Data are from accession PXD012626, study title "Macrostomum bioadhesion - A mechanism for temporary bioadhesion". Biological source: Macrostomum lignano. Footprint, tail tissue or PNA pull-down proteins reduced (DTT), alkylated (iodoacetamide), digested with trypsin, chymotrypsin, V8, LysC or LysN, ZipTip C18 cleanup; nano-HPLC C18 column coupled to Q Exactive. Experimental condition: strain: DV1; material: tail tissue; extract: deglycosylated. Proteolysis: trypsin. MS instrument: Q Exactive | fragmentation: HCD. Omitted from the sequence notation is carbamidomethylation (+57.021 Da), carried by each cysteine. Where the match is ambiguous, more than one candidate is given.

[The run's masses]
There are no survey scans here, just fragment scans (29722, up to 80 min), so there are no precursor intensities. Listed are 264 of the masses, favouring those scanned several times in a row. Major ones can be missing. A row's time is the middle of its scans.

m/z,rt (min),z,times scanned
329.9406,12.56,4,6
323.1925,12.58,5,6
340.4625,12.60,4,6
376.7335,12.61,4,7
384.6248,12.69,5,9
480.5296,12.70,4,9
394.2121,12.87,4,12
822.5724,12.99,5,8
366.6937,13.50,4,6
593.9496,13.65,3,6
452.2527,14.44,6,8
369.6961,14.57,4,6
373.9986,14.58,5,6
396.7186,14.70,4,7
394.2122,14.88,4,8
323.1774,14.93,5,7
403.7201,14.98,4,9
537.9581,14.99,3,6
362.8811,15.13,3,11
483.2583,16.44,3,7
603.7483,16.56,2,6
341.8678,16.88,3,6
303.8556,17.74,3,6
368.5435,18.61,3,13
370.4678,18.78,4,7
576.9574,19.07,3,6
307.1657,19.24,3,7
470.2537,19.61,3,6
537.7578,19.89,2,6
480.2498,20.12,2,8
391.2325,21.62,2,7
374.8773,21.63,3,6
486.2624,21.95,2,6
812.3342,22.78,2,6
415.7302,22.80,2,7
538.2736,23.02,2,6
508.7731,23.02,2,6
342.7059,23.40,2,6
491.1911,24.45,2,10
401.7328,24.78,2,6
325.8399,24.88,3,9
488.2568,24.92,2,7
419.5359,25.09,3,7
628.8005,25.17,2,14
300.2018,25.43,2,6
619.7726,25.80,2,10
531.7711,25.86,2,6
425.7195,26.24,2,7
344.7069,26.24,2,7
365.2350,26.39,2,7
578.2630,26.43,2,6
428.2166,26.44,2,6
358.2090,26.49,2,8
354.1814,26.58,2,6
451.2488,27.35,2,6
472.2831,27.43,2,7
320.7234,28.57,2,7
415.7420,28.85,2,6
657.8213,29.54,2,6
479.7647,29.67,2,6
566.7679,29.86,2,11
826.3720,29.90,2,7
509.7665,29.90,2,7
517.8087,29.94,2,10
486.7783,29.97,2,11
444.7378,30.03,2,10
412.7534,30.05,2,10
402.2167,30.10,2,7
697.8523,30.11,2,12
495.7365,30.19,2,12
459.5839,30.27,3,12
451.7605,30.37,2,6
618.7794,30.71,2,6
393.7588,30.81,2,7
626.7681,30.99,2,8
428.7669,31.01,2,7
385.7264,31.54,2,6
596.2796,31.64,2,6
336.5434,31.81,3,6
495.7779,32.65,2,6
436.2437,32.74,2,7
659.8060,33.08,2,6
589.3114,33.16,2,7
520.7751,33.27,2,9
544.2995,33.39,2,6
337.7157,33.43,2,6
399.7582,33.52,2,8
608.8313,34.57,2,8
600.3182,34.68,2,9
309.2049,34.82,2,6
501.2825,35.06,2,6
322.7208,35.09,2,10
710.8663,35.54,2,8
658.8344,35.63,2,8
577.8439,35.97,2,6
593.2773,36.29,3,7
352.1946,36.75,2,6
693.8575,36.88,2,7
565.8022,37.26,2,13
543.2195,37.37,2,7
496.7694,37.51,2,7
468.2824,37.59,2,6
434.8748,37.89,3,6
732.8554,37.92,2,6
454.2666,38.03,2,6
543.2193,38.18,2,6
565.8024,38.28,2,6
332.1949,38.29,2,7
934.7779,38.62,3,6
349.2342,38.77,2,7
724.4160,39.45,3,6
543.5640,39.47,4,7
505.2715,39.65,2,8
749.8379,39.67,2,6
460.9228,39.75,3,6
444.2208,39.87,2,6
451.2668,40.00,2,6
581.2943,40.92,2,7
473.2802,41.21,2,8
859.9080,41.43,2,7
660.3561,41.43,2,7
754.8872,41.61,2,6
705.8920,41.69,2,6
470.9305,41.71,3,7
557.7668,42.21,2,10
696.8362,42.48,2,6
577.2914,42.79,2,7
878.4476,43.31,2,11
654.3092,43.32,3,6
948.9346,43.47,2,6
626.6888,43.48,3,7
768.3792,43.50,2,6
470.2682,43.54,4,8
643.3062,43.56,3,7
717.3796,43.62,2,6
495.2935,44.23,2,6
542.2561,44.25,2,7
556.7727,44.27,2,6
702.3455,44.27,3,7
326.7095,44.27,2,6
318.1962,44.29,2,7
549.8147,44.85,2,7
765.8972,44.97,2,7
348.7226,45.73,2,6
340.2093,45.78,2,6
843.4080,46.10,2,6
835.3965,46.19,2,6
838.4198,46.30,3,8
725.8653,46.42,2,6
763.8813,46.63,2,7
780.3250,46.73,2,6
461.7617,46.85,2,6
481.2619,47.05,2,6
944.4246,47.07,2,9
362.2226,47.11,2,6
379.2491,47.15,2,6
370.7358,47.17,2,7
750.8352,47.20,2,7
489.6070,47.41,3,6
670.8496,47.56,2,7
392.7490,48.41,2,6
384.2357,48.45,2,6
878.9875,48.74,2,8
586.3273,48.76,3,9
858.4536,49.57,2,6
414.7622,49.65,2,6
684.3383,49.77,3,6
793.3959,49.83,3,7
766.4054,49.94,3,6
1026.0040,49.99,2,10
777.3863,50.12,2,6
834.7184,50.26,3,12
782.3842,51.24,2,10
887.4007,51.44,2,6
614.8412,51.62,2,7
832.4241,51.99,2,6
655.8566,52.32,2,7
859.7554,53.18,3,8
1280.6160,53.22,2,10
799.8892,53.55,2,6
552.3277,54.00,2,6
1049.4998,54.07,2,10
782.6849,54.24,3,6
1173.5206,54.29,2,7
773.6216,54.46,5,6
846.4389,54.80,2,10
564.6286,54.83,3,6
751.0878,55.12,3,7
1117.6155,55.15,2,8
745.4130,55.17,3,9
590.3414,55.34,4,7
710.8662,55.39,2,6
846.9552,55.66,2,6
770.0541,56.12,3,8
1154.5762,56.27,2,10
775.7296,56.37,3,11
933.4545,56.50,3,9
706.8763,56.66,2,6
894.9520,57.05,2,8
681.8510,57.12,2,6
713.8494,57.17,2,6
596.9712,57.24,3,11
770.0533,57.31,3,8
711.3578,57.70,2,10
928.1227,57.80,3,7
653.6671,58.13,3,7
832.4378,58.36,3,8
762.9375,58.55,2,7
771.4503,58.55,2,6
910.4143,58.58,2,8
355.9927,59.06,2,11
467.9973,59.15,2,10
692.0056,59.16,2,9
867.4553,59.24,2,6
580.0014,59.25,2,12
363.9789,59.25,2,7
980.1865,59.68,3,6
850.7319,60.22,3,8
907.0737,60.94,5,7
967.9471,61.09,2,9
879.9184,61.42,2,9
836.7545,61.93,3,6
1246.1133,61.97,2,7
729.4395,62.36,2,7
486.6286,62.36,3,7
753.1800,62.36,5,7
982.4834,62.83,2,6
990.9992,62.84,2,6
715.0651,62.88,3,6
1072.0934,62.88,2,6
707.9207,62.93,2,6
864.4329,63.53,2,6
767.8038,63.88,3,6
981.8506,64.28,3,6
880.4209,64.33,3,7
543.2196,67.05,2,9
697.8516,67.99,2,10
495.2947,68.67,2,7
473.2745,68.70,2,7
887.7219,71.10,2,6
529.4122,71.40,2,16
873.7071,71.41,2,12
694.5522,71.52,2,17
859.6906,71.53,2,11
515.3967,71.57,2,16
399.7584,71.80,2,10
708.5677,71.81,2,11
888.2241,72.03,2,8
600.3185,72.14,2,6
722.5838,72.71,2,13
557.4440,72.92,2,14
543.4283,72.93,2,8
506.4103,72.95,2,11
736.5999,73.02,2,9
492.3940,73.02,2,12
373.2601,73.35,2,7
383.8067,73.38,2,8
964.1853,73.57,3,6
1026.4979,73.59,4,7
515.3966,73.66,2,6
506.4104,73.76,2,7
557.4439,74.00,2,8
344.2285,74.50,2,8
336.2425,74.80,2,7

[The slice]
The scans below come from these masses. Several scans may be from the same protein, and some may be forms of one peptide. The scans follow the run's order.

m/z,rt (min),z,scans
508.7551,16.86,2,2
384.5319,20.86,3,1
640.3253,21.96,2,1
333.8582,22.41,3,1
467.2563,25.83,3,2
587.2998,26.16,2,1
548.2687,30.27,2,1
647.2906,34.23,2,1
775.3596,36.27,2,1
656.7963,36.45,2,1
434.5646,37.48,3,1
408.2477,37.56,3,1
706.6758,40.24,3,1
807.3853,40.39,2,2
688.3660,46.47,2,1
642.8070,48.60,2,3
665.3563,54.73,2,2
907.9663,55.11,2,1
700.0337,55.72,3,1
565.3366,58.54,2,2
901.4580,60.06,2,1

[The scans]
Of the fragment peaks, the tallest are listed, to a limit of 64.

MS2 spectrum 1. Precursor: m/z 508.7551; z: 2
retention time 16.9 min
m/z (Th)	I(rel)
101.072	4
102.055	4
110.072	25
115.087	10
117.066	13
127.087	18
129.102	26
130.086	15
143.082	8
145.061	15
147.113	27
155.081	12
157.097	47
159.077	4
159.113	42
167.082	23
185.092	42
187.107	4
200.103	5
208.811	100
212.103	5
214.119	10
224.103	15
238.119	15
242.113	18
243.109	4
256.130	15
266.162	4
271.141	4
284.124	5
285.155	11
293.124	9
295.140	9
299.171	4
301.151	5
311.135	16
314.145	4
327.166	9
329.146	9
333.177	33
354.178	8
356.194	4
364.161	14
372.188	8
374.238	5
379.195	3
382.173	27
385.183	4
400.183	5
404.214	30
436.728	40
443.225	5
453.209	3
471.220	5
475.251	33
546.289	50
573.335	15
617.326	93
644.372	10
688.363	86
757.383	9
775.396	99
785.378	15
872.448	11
Suggested sequence: SGPSAVDLDR (25%) or SGPSVADLDR (5%)
The peaks leave doubt about the order of one residue pair.
Interpreted peaks under the best match:
117.07  a2
145.06  b2
214.12  a3
224.10  b3-H2O
238.12  PSA-H2O internal
242.11  b3
256.13  PSA internal
301.15  a4
311.14  b4-H2O
329.15  b4
372.19  a5
379.20  y7-H2O 2+
382.17  b5-H2O
400.18  b5
436.73  y8 2+
617.33  y5
688.36  y6
757.38  y7-H2O
775.40  y7
872.45  y8

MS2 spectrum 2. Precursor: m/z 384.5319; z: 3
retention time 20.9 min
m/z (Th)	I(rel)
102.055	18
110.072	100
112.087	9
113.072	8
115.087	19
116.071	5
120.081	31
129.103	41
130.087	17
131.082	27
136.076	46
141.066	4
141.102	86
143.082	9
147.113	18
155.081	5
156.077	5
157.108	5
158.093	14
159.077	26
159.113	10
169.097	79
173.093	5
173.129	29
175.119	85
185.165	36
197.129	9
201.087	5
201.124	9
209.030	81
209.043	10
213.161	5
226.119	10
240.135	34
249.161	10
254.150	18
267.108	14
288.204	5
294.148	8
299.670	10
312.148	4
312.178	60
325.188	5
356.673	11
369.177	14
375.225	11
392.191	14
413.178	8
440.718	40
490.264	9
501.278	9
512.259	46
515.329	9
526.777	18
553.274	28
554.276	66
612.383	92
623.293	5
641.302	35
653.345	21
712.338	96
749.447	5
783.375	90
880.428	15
Suggested sequence: ASLPAAEAEHR (99%)
Source protein: Alpha-actinin (BOX15_Mlig007449g5, A0A267DFV1)
Interpreted peaks:
102.06  imm E
110.07  imm H
112.09  imm R-NH3
115.09  AA-CO internal
131.08  a2
141.07  b2-H2O
141.10  PA-CO internal
143.08  AA internal
157.11  y1-H2O
158.09  y1-NH3
159.08  b2
169.10  PA internal
173.09  AE-CO internal
173.13  SL-CO internal
175.12  y1
201.09  AE internal
201.12  SL internal
240.14  PAA internal
254.15  b3-H2O
267.11  EH internal
294.15  y8 3+
312.15  y5-H2O 2+
312.18  y2
356.67  y6 2+
369.18  PAAE internal
392.19  y7 2+
440.72  y8 2+
512.26  y4
623.29  y5-H2O
641.30  y5
712.34  y6
783.38  y7
880.43  y8

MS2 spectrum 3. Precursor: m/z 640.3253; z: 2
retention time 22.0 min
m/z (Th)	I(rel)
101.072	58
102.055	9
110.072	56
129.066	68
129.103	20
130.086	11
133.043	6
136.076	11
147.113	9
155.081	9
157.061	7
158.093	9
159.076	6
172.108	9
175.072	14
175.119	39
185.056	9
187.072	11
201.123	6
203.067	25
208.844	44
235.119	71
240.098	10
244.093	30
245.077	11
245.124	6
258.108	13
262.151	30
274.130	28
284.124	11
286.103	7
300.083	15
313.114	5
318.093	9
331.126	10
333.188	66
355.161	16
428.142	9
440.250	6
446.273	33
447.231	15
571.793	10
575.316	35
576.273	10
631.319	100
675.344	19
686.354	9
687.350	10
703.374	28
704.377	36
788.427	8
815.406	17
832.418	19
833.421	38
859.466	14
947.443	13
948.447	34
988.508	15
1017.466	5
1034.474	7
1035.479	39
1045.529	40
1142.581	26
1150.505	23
Suggested sequence: HPGEAIVEASNR (98%)
Source protein: Calponin-homology (CH) domain-containing protein (A0A1I8IVP6)
Interpreted peaks:
102.06  imm E
110.07  imm H
155.08  PG internal
158.09  y1-NH3
159.08  AS internal
175.12  y1
187.07  GE internal
235.12  b2
240.10  GEA-H2O internal
258.11  GEA internal
274.13  b3-H2O
284.12  PGE internal
355.16  PGEA internal
447.23  y4
571.79  y11 2+
576.27  y5
631.32  precursor-H2O 2+
675.34  y6
704.38  b7
788.43  y7
815.41  b8-H2O
833.42  b8
859.47  y8
988.51  y9
1045.53  y10
1142.58  y11
Looks chimeric with: GADSDEQEIASR (2+, m/z 639.28): b2 129.07, b3 244.09, y2 262.15, b4 331.13, y3 333.19, y4 446.27, y5 575.32, y6 703.37, y7 832.42, y8 947.44, y9 1034.47

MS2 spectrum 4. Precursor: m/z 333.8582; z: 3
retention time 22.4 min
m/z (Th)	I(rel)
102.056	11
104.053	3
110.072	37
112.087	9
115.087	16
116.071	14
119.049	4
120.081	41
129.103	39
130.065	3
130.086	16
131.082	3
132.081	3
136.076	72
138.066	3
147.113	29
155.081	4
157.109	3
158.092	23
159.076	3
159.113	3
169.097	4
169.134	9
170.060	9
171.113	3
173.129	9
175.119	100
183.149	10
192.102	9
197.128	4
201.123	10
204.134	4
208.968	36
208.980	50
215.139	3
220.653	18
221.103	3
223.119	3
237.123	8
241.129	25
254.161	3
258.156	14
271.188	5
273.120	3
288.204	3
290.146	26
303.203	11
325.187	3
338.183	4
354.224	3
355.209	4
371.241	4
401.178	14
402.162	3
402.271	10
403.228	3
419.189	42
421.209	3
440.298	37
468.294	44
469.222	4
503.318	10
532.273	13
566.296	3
Suggested sequence: TRPILEDR (99%)
Source protein: Alpha-actinin (BOX15_Mlig007449g5, A0A267DFV1)
Interpreted peaks:
102.06  imm E
112.09  imm R-NH3
157.11  y1-H2O
158.09  y1-NH3
175.12  y1
241.13  b2-NH3
258.16  b2
273.12  y2-NH3
290.15  y2
338.18  b3-NH3
355.21  b3
401.18  y3-H2O
402.16  y3-NH3
419.19  y3
440.30  a4
468.29  b4
532.27  y4

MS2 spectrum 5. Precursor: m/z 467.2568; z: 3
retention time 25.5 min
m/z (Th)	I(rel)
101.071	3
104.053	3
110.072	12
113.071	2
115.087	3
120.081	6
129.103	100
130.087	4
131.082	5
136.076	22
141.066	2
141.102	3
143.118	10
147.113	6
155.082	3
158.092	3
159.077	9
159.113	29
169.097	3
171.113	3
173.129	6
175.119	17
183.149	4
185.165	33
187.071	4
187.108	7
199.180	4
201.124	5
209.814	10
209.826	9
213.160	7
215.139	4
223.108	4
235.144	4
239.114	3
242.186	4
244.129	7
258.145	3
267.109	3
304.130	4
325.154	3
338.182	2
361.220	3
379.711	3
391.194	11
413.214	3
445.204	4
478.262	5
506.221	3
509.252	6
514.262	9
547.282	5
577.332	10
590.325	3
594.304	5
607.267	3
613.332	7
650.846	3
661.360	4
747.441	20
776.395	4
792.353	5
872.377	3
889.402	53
Suggested sequence: VLGLKPGQTDSER (99%)
Source protein: NADH dehydrogenase [ubiquinone] flavoprotein 2, mitochondrial (BOX15_Mlig003571g4, A0A267EEM7)
Interpreted peaks:
101.07  imm Q
158.09  y1-NH3
175.12  y1
185.17  a2
213.16  b2
242.19  a3
391.19  y3
445.20  y8 2+
506.22  y4
509.25  y9 2+
594.30  y11 2+
607.27  y5
613.33  b12 2+
650.85  y12 2+
792.35  y7
872.38  y8-NH3
889.40  y8

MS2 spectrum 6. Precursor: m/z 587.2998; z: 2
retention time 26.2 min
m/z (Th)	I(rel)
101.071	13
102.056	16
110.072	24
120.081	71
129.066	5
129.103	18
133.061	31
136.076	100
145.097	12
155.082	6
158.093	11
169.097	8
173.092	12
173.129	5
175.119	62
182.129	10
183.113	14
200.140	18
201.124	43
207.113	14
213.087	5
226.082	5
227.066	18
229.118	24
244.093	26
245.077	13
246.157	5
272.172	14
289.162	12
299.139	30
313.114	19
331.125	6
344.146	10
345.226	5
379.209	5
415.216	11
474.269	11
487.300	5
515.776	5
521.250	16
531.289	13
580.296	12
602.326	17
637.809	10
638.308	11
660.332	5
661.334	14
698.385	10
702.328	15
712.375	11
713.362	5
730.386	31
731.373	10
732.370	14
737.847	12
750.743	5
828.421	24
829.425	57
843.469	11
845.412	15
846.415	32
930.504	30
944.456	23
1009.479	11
Suggested sequence: DQSLQQEVAR (99%)
Source protein: Alpha-actinin (BOX15_Mlig007449g5, A0A267DFV1)
Interpreted peaks:
101.07  imm Q
102.06  imm E
158.09  y1-NH3
175.12  y1
226.08  b2-H2O
227.07  b2-NH3
244.09  b2
246.16  y2
313.11  b3-H2O
331.13  b3
345.23  y3
474.27  y4
602.33  y5
712.38  y6-H2O
713.36  y6-NH3
730.39  y6
843.47  y7
930.50  y8
Looks chimeric with: VEDPAEIENR (2+, m/z 586.28): b2 229.12, y2 289.16, b3 344.15, y4 531.29, y5 660.33, y6 731.37, y7 828.42

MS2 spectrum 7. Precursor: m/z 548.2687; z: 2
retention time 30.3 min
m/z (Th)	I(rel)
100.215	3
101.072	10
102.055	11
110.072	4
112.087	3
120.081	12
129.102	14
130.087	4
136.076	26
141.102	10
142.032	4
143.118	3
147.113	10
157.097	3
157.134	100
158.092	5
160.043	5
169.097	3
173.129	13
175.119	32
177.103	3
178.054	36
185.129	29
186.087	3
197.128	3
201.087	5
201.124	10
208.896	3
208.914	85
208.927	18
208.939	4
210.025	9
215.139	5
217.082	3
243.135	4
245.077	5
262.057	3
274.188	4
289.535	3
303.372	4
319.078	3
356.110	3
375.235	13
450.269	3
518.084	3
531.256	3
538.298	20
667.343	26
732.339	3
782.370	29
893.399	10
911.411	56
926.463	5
Suggested sequence: ALEDEYTVR (99%)
Source protein: Calponin-homology (CH) domain-containing protein (A0A1I8IVP6)
Interpreted peaks:
102.06  imm E
112.09  imm R-NH3
136.08  imm Y
157.13  a2
158.09  y1-NH3
173.13  TV-CO internal
175.12  y1
185.13  b2
201.12  TV internal
215.14  LE-CO internal
217.08  ED-CO internal
243.14  LE internal
245.08  ED internal
274.19  y2
375.24  y3
538.30  y4
667.34  y5
782.37  y6
893.40  y7-H2O
911.41  y7

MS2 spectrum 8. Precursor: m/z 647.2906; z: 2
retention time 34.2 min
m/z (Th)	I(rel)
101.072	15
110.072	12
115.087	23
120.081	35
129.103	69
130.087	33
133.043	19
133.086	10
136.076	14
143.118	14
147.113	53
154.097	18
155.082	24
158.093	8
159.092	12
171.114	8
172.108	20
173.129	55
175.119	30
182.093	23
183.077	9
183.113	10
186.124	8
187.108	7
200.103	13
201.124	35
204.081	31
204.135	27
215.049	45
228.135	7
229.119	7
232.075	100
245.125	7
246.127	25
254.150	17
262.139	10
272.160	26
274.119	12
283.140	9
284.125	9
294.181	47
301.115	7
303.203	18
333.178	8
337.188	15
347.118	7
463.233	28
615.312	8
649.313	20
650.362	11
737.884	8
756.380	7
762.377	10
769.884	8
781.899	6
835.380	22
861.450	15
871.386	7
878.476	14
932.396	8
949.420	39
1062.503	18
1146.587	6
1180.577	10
Suggested sequence: ACINGEWCVGK (99%)
Source protein: Uncharacterized protein (BOX15_Mlig030311g1, A0A267EQS8)
Interpreted peaks:
129.10  y1-H2O
130.09  y1-NH3
133.04  imm C(cam)
147.11  y1
159.09  imm W
186.12  y2-H2O
187.11  y2-NH3
204.08  a2
204.14  y2
232.08  b2
301.12  NGE internal
303.20  y3
463.23  y4
649.31  y5
835.38  y7
932.40  y8-NH3
949.42  y8
1062.50  y9

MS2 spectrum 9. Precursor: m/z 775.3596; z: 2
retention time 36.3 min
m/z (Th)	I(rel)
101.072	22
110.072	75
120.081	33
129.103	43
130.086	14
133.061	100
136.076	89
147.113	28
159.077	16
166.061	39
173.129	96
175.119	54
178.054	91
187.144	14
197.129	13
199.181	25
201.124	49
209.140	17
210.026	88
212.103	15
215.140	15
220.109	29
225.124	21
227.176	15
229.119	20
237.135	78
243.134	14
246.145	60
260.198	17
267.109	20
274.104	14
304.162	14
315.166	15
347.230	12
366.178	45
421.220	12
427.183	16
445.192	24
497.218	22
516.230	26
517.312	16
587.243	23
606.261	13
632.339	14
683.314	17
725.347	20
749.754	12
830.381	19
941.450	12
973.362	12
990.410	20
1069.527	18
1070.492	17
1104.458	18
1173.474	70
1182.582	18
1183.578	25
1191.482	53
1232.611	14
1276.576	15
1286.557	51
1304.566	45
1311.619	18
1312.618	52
Suggested sequence: unidentified

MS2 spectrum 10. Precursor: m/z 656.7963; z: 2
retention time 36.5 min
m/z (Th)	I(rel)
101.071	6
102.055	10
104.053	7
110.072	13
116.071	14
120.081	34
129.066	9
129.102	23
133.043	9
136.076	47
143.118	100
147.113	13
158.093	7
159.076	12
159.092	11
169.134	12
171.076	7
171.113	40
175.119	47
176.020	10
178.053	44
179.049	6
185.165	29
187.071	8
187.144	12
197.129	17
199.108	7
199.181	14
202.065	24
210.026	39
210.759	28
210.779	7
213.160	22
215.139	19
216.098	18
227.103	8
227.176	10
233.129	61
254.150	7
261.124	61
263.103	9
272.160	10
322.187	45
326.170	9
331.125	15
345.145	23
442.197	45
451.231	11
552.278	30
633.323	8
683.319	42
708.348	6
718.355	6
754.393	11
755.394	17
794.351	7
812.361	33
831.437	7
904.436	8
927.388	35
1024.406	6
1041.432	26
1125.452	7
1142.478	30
Suggested sequence: GITNDEMTEFR (99%)
Source protein: Alpha-actinin (BOX15_Mlig007449g5, A0A267DFV1)
Interpreted peaks:
102.06  imm E
104.05  imm M
120.08  imm F
143.12  a2
158.09  y1-NH3
171.11  b2
175.12  y1
254.15  b3-H2O
272.16  b3
322.19  y2
331.13  TND internal
451.23  y3
552.28  y4
683.32  y5
794.35  y6-H2O
812.36  y6
927.39  y7
1024.41  y8-NH3
1041.43  y8
1125.45  y9-NH3
1142.48  y9

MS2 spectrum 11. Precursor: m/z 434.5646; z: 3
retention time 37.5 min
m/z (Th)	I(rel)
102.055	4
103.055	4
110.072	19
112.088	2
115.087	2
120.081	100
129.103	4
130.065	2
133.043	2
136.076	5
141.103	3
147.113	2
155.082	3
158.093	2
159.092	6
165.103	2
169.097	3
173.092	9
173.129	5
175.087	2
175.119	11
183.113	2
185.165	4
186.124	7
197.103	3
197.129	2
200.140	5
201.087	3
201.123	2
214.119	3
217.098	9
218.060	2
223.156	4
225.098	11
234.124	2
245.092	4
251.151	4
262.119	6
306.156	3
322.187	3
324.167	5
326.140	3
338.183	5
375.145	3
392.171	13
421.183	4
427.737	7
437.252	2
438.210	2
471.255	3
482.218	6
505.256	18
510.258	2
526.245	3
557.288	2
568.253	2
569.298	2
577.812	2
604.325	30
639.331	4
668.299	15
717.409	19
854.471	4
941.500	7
Suggested sequence: FNVSHIVIGCR (99%)
Source protein: Calponin-homology (CH) domain-containing protein (A0A1I8IVP6)
Interpreted peaks:
110.07  imm H
112.09  imm R-NH3
120.08  imm F
133.04  imm C(cam)
158.09  y1-NH3
175.12  y1
186.12  NV-CO internal
197.10  SH-CO internal
214.12  NV internal
218.06  GC internal
223.16  HI-CO internal
225.10  SH internal
234.12  a2
245.09  b2-NH3
251.15  HI internal
262.12  b2
306.16  VSH-H2O internal
324.17  VSH internal
338.18  SHI internal
375.15  y3-NH3
392.17  y3
427.74  y7 2+
437.25  VSHI internal
438.21  NVSH internal
471.26  y8 2+
505.26  y4
568.25  b5-NH3
569.30  y10-NH3 2+
577.81  y10 2+
604.33  y5
717.41  y6
854.47  y7
941.50  y8

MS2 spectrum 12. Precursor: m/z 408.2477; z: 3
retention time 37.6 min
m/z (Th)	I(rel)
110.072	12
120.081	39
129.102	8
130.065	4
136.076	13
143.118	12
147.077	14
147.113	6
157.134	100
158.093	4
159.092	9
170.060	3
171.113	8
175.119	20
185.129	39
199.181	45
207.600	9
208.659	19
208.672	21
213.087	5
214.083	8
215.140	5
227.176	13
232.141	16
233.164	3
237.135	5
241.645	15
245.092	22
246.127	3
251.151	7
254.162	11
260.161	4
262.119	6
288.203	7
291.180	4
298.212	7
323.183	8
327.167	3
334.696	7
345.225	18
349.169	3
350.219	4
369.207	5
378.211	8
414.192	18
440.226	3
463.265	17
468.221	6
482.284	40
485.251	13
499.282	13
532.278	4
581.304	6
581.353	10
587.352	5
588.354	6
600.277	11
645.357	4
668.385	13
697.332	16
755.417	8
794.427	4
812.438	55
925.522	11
Suggested sequence: AIILGSSVHIGR (99%)
Source protein: Uncharacterized protein (BOX15_Mlig030311g1, A0A267EQS8)
Interpreted peaks:
110.07  imm H
143.12  LG-CO internal
157.13  a2
158.09  y1-NH3
171.11  LG internal
175.12  y1
185.13  b2
199.18  II-CO internal
227.18  II internal
232.14  y2
237.14  VH internal
241.65  y4 2+
251.15  HI internal
291.18  y5 2+
298.21  b3
334.70  y6 2+
345.23  y3
350.22  VHI internal
369.21  y7-H2O 2+
378.21  y7 2+
463.27  y9 2+
482.28  y4
581.35  y5
668.39  y6
755.42  y7
794.43  y8-H2O
812.44  y8
925.52  y9
Looks chimeric with: RPCIPDYFR (3+, m/z 408.54): b2 254.16, b3 414.19, y3 485.25, y4 600.28, y5 697.33

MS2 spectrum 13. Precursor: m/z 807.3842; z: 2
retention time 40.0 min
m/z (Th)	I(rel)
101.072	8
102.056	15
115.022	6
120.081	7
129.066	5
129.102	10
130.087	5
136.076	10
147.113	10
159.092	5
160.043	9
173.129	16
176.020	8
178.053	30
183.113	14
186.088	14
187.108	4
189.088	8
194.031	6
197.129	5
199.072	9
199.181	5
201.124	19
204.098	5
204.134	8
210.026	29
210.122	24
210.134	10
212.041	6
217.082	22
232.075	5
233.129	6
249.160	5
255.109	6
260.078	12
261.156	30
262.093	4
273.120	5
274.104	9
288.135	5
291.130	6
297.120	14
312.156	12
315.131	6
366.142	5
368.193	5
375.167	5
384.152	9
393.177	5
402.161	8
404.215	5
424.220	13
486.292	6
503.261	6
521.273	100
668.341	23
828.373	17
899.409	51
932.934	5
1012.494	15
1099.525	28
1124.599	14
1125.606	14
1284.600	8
Suggested sequence: LSEGQSIACFPYGGK (99%)
Source protein: Uncharacterized protein (BOX15_Mlig030311g1, A0A267EQS8)
Interpreted peaks:
101.07  imm Q
102.06  imm E
120.08  imm F
129.10  y1-H2O
130.09  y1-NH3
136.08  imm Y
147.11  y1
173.13  a2
183.11  b2-H2O
186.09  GQ internal
187.11  y2-NH3
189.09  SE-CO internal
199.07  SE-H2O internal
201.12  b2
204.13  y2
217.08  SE internal
232.08  AC internal
255.11  GQS-H2O internal
261.16  y3
273.12  GQS internal
274.10  SEG internal
297.12  EGQ-H2O internal
312.16  b3-H2O
315.13  EGQ internal
375.17  PYGG internal
402.16  SEGQ internal
424.22  y4
521.27  y5
668.34  y6
828.37  y7
899.41  y8
1012.49  y9
1099.53  y10
1284.60  y12

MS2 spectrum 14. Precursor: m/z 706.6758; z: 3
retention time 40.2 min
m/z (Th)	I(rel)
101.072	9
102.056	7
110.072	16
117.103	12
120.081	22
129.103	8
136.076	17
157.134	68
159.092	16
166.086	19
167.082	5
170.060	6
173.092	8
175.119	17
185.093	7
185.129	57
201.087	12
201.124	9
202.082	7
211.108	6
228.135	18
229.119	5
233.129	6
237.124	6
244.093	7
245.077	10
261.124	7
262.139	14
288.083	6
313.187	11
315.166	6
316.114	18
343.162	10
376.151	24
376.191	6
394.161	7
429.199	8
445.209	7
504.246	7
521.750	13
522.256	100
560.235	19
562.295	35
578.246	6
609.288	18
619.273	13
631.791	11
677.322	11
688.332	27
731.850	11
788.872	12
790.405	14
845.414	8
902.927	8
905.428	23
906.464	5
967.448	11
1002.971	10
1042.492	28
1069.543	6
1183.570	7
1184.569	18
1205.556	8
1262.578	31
Suggested sequence: IAEDLNSLGYHDLDSVNSR (99%)
Source protein: Alpha-actinin (BOX15_Mlig007449g5, A0A267DFV1)
Interpreted peaks:
102.06  imm E
110.07  imm H
136.08  imm Y
157.13  a2
173.09  AE-CO internal
175.12  y1
185.13  b2
201.09  AE internal
201.12  SL internal
202.08  NS internal
228.14  LN internal
229.12  DL internal
245.08  ED internal
315.17  LNS internal
316.11  AED internal
343.16  DLN internal
376.19  y3
429.20  b4
521.75  y9 2+
562.30  y5
631.79  y11 2+
677.32  y6
688.33  y12 2+
731.85  y13 2+
788.87  y14 2+
790.41  y7
845.41  y15 2+
902.93  y16 2+
905.43  y8
967.45  y17 2+
1002.97  y18 2+
1042.49  y9
1205.56  y10
1262.58  y11

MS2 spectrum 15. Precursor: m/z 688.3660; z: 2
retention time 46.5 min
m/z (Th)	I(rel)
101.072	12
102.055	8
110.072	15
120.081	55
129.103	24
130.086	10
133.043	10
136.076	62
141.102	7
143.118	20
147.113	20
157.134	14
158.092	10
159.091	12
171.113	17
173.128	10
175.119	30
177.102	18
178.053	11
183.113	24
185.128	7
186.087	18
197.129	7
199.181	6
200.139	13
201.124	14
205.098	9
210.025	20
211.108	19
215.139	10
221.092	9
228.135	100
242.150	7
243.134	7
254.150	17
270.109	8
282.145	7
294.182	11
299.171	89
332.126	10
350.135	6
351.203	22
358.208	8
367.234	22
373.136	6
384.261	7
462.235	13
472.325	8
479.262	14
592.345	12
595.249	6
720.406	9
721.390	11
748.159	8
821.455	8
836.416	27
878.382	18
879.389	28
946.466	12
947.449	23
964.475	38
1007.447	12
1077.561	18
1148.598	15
Suggested sequence: LNAIQDELQGFK (99%)
Source protein: Alpha-actinin (BOX15_Mlig007449g5, A0A267DFV1)
Interpreted peaks:
101.07  imm Q
102.06  imm E
120.08  imm F
129.10  y1-H2O
130.09  y1-NH3
147.11  y1
157.13  AI-CO internal
158.09  NA-CO internal
177.10  GF-CO internal
185.13  AI internal
186.09  NA internal
200.14  a2
205.10  GF internal
211.11  b2-NH3
215.14  EL-CO internal
228.14  b2
242.15  IQ internal
243.13  EL internal
282.15  b3-NH3
294.18  y2
299.17  b3
351.20  y3
373.14  QDE internal
462.24  y4-NH3
479.26  y4
592.35  y5
721.39  y6
836.42  y7
946.47  y8-H2O
947.45  y8-NH3
964.48  y8
1077.56  y9
1148.60  y10

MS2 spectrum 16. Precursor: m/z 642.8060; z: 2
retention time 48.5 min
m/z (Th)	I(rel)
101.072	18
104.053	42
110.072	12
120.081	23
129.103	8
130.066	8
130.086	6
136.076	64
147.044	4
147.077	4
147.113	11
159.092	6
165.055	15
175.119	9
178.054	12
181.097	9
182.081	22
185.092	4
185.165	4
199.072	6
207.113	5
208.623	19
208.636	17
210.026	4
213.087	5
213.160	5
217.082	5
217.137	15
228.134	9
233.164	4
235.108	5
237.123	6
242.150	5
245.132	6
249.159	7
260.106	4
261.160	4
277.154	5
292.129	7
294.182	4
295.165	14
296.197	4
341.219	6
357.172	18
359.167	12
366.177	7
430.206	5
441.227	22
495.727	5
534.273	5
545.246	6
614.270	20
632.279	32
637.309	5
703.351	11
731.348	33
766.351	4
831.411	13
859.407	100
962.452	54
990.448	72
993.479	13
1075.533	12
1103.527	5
Suggested sequence: YQNLEEFWR (50%)
Source protein: Dynein regulatory complex subunit 2 (BOX15_Mlig009197g2, A0A267FBA7), if the peptide is right
Interpreted peaks:
101.07  imm Q
120.08  imm F
136.08  imm Y
159.09  imm W
175.12  y1
292.13  b2
637.31  y4
766.35  y5
993.48  y7
1103.53  y8-H2O

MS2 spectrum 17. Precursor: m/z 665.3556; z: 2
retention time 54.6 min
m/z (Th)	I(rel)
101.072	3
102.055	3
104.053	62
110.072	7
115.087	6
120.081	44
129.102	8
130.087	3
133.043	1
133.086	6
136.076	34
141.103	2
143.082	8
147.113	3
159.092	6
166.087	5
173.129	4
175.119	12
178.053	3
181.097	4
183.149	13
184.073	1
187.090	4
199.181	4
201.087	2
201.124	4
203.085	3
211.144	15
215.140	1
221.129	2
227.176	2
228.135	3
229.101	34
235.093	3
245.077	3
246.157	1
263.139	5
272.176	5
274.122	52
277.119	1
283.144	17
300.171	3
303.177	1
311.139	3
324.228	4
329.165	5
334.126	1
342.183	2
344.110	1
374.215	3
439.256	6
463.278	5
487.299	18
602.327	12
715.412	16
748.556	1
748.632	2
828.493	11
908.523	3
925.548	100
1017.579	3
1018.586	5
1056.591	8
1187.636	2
Suggested sequence: AAMMPLLDLAQR (99%)
Source protein: NADH dehydrogenase [ubiquinone] flavoprotein 2, mitochondrial (BOX15_Mlig003571g4, A0A267EEM7)
Interpreted peaks:
101.07  imm Q
104.05  imm M
115.09  a2
143.08  b2
175.12  y1
183.15  PL-CO internal
199.18  LL-CO internal
203.09  AM internal
211.14  PL internal
227.18  LL internal
229.10  MP internal
274.12  b3
303.18  y2
324.23  PLL internal
334.13  AMM internal
342.18  MPL internal
374.22  y3
439.26  PLLD internal
463.28  y8 2+
487.30  y4
602.33  y5
715.41  y6
828.49  y7
908.52  y8-NH3
925.55  y8
1056.59  y9
1187.64  y10

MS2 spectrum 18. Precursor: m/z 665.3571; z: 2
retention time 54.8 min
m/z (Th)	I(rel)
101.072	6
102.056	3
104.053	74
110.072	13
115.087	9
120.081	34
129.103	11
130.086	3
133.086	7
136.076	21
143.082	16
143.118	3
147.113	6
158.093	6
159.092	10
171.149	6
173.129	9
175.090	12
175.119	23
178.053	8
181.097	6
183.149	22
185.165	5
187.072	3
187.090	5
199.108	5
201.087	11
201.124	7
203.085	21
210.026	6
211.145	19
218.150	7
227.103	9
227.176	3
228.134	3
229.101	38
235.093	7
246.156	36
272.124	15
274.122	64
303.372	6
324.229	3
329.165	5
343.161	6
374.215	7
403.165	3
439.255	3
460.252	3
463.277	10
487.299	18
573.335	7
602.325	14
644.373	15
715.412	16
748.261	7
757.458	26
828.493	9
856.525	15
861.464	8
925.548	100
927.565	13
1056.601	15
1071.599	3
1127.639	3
Same precursor as scan 17 and at about the same time. Shared peaks include scan 17's y1, y3, y4, y5, y6, y7, y8 and y8 2+.
Suggested sequence: AAMMPLLDLAQR (99%)
Source protein: NADH dehydrogenase [ubiquinone] flavoprotein 2, mitochondrial (BOX15_Mlig003571g4, A0A267EEM7)
Interpreted peaks:
101.07  imm Q
104.05  imm M
115.09  a2
143.08  b2
158.09  y1-NH3
175.09  AM-CO internal
175.12  y1
183.15  PL-CO internal
203.09  AM internal
211.15  PL internal
227.18  LL internal
229.10  MP internal
274.12  b3
324.23  PLL internal
374.22  y3
439.26  PLLD internal
463.28  y8 2+
487.30  y4
602.33  y5
715.41  y6
828.49  y7
925.55  y8

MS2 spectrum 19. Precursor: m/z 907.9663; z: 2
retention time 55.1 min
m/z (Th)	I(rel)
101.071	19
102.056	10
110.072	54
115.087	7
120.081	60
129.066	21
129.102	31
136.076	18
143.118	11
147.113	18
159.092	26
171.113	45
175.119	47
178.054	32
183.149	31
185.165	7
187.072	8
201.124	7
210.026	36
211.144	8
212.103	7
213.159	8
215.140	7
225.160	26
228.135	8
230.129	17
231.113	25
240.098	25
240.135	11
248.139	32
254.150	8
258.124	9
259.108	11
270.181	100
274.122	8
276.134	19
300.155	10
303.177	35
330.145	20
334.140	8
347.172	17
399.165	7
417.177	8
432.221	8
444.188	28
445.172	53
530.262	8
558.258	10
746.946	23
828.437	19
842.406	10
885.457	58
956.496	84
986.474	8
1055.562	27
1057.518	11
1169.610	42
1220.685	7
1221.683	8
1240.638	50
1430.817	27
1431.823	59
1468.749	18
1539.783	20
Suggested sequence: QFADLANVAGPWIEQR (99%)
Source protein: Alpha-actinin (BOX15_Mlig007449g5, A0A267DFV1)
Interpreted peaks:
101.07  a1
102.06  imm E
120.08  imm F
129.07  AG internal
143.12  VA-CO internal
159.09  imm W
171.11  VA internal
175.12  y1
187.07  AD internal
228.14  VAG internal
248.14  a2
258.12  b2-H2O
259.11  b2-NH3
276.13  b2
300.16  ADL internal
303.18  y2
330.15  b3-NH3
334.14  FAD internal
347.17  b3
432.22  y3
444.19  b4-H2O
445.17  b4-NH3
558.26  b5-NH3
828.44  y6
842.41  b8-NH3
885.46  y7
956.50  y8
1055.56  y9
1169.61  y10
1240.64  y11
1468.75  y13
1539.78  y14

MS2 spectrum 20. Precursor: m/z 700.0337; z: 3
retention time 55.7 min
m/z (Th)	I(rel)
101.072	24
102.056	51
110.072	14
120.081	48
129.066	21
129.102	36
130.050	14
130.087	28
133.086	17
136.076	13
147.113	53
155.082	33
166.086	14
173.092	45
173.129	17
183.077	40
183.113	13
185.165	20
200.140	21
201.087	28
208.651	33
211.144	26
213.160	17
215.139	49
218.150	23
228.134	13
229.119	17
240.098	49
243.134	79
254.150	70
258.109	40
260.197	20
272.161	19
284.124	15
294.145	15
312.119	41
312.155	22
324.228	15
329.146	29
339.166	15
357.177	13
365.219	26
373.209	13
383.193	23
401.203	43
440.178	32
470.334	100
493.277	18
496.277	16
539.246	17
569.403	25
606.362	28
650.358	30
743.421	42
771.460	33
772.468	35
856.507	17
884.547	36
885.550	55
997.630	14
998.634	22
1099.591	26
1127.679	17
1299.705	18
Suggested sequence: EAEQVLESLDQLHLQFAK (99%)
Source protein: Alpha-actinin (BOX15_Mlig007449g5, A0A267DFV1)
Interpreted peaks:
101.07  imm Q
102.06  a1
110.07  imm H
120.08  imm F
129.10  y1-H2O
130.09  y1-NH3
147.11  y1
173.09  a2
183.08  b2-H2O
183.11  y3 2+
200.14  y2-H2O
201.09  b2
218.15  y2
312.12  b3-H2O
329.15  AEQ internal
339.17  EQV-H2O internal
357.18  EQV internal
365.22  y3
440.18  b4-H2O
493.28  y4
539.25  b5-H2O
606.36  y5
650.36  y11 2+
743.42  y6
856.51  y7
1099.59  y9
1299.71  y11
Looks chimeric with: GTIEILSDVPLIK (2+, m/z 699.42): y2 260.20, b3 272.16, b4 401.20, y4 470.33, y5 569.40, y7 771.46, y8 884.55, y9 997.63

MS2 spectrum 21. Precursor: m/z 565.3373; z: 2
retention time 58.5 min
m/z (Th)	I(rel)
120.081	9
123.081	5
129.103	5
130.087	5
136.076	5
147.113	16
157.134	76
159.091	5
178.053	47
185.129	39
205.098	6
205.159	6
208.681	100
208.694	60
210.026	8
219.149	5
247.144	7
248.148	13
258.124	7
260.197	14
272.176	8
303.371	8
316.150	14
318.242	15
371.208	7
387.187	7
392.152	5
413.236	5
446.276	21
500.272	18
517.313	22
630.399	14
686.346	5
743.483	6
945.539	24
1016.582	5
Suggested sequence: LASDLLAWIK (99%)
Source protein: Alpha-actinin (BOX15_Mlig007449g5, A0A267DFV1)
Interpreted peaks:
129.10  y1-H2O
130.09  y1-NH3
147.11  y1
157.13  a2
159.09  imm W
185.13  b2
258.12  AW internal
260.20  y2
316.15  SDL internal
371.21  LAW internal
387.19  b4
446.28  y3
500.27  b5
517.31  y4
630.40  y5
743.48  y6
945.54  y8
1016.58  y9

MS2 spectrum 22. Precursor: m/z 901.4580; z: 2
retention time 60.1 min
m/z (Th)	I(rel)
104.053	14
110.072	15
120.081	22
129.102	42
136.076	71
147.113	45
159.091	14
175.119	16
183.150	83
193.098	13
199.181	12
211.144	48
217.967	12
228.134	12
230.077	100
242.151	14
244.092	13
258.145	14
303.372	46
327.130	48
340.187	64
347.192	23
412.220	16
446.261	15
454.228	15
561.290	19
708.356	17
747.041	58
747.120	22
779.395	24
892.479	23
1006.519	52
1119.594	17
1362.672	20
Suggested sequence: DNPLENLNLAFDVAEK (99%)
Source protein: Alpha-actinin (BOX15_Mlig007449g5, A0A267DFV1)
Interpreted peaks:
120.08  imm F
129.10  y1-H2O
147.11  y1
183.15  PL-CO internal
211.14  PL internal
228.13  NL internal
230.08  b2
244.09  EN internal
258.15  y2-H2O
327.13  b3
340.19  PLE internal
347.19  y3
446.26  y4
454.23  NPLE internal
561.29  y5
708.36  y6
779.40  y7
892.48  y8
1006.52  y9

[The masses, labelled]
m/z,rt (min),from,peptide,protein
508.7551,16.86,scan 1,SGPSAVDLDR (only a guess),-
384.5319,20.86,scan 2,ASLPAAEAEHR,Alpha-actinin (A0A267DFV1)
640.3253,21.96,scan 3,HPGEAIVEASNR,Calponin-homology (CH) domain-containing protein (A0A1I8IVP6)
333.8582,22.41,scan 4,TRPILEDR,Alpha-actinin (A0A267DFV1)
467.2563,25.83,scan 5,VLGLKPGQTDSER,"NADH dehydrogenase [ubiquinone] flavoprotein 2, mitochondrial (A0A267EEM7)"
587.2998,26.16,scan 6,DQSLQQEVAR,Alpha-actinin (A0A267DFV1)
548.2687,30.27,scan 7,ALEDEYTVR,Calponin-homology (CH) domain-containing protein (A0A1I8IVP6)
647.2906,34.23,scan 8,ACINGEWCVGK,Uncharacterized protein (A0A267EQS8)
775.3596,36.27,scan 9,unlabelled,-
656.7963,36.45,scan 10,GITNDEMTEFR,Alpha-actinin (A0A267DFV1)
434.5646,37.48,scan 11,FNVSHIVIGCR,Calponin-homology (CH) domain-containing protein (A0A1I8IVP6)
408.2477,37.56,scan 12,AIILGSSVHIGR,Uncharacterized protein (A0A267EQS8)
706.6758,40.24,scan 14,IAEDLNSLGYHDLDSVNSR,Alpha-actinin (A0A267DFV1)
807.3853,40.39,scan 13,LSEGQSIACFPYGGK,Uncharacterized protein (A0A267EQS8)
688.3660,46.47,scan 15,LNAIQDELQGFK,Alpha-actinin (A0A267DFV1)
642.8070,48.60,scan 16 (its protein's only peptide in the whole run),YQNLEEFWR (uncertain),"Dynein regulatory complex subunit 2 (A0A267FBA7), if the peptide is right (rests on one peptide)"
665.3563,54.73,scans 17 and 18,AAMMPLLDLAQR,"NADH dehydrogenase [ubiquinone] flavoprotein 2, mitochondrial (A0A267EEM7)"
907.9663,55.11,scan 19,QFADLANVAGPWIEQR,Alpha-actinin (A0A267DFV1)
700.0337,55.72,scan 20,EAEQVLESLDQLHLQFAK,Alpha-actinin (A0A267DFV1)
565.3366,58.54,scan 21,LASDLLAWIK,Alpha-actinin (A0A267DFV1)
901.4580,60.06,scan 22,DNPLENLNLAFDVAEK,Alpha-actinin (A0A267DFV1)

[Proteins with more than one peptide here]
- Scans 2, 4, 6, 10, 14, 15, 19, 20, 21 and 22: 10 peptides of Alpha-actinin (BOX15_Mlig007449g5, A0A267DFV1). These scans cover residues 233-248, 316-325, 327-334, 491-509, 533-550, 590-600, 650-659, 669-684, 707-718 and 778-788 of its 928 residues.
- Scans 3, 7 and 11: 3 peptides of Calponin-homology (CH) domain-containing protein (A0A1I8IVP6). These scans cover residues 331-339 and 357-379 of its 531 residues.
- Scans 5, 17 and 18: 2 peptides of NADH dehydrogenase [ubiquinone] flavoprotein 2, mitochondrial (BOX15_Mlig003571g4, A0A267EEM7). These scans cover residues 66-77 and 147-159 of its 245 residues.
- Scans 8, 12 and 13: 3 peptides of Uncharacterized protein (BOX15_Mlig030311g1, A0A267EQS8). These scans cover residues 21-32 and 113-138 of its 152 residues.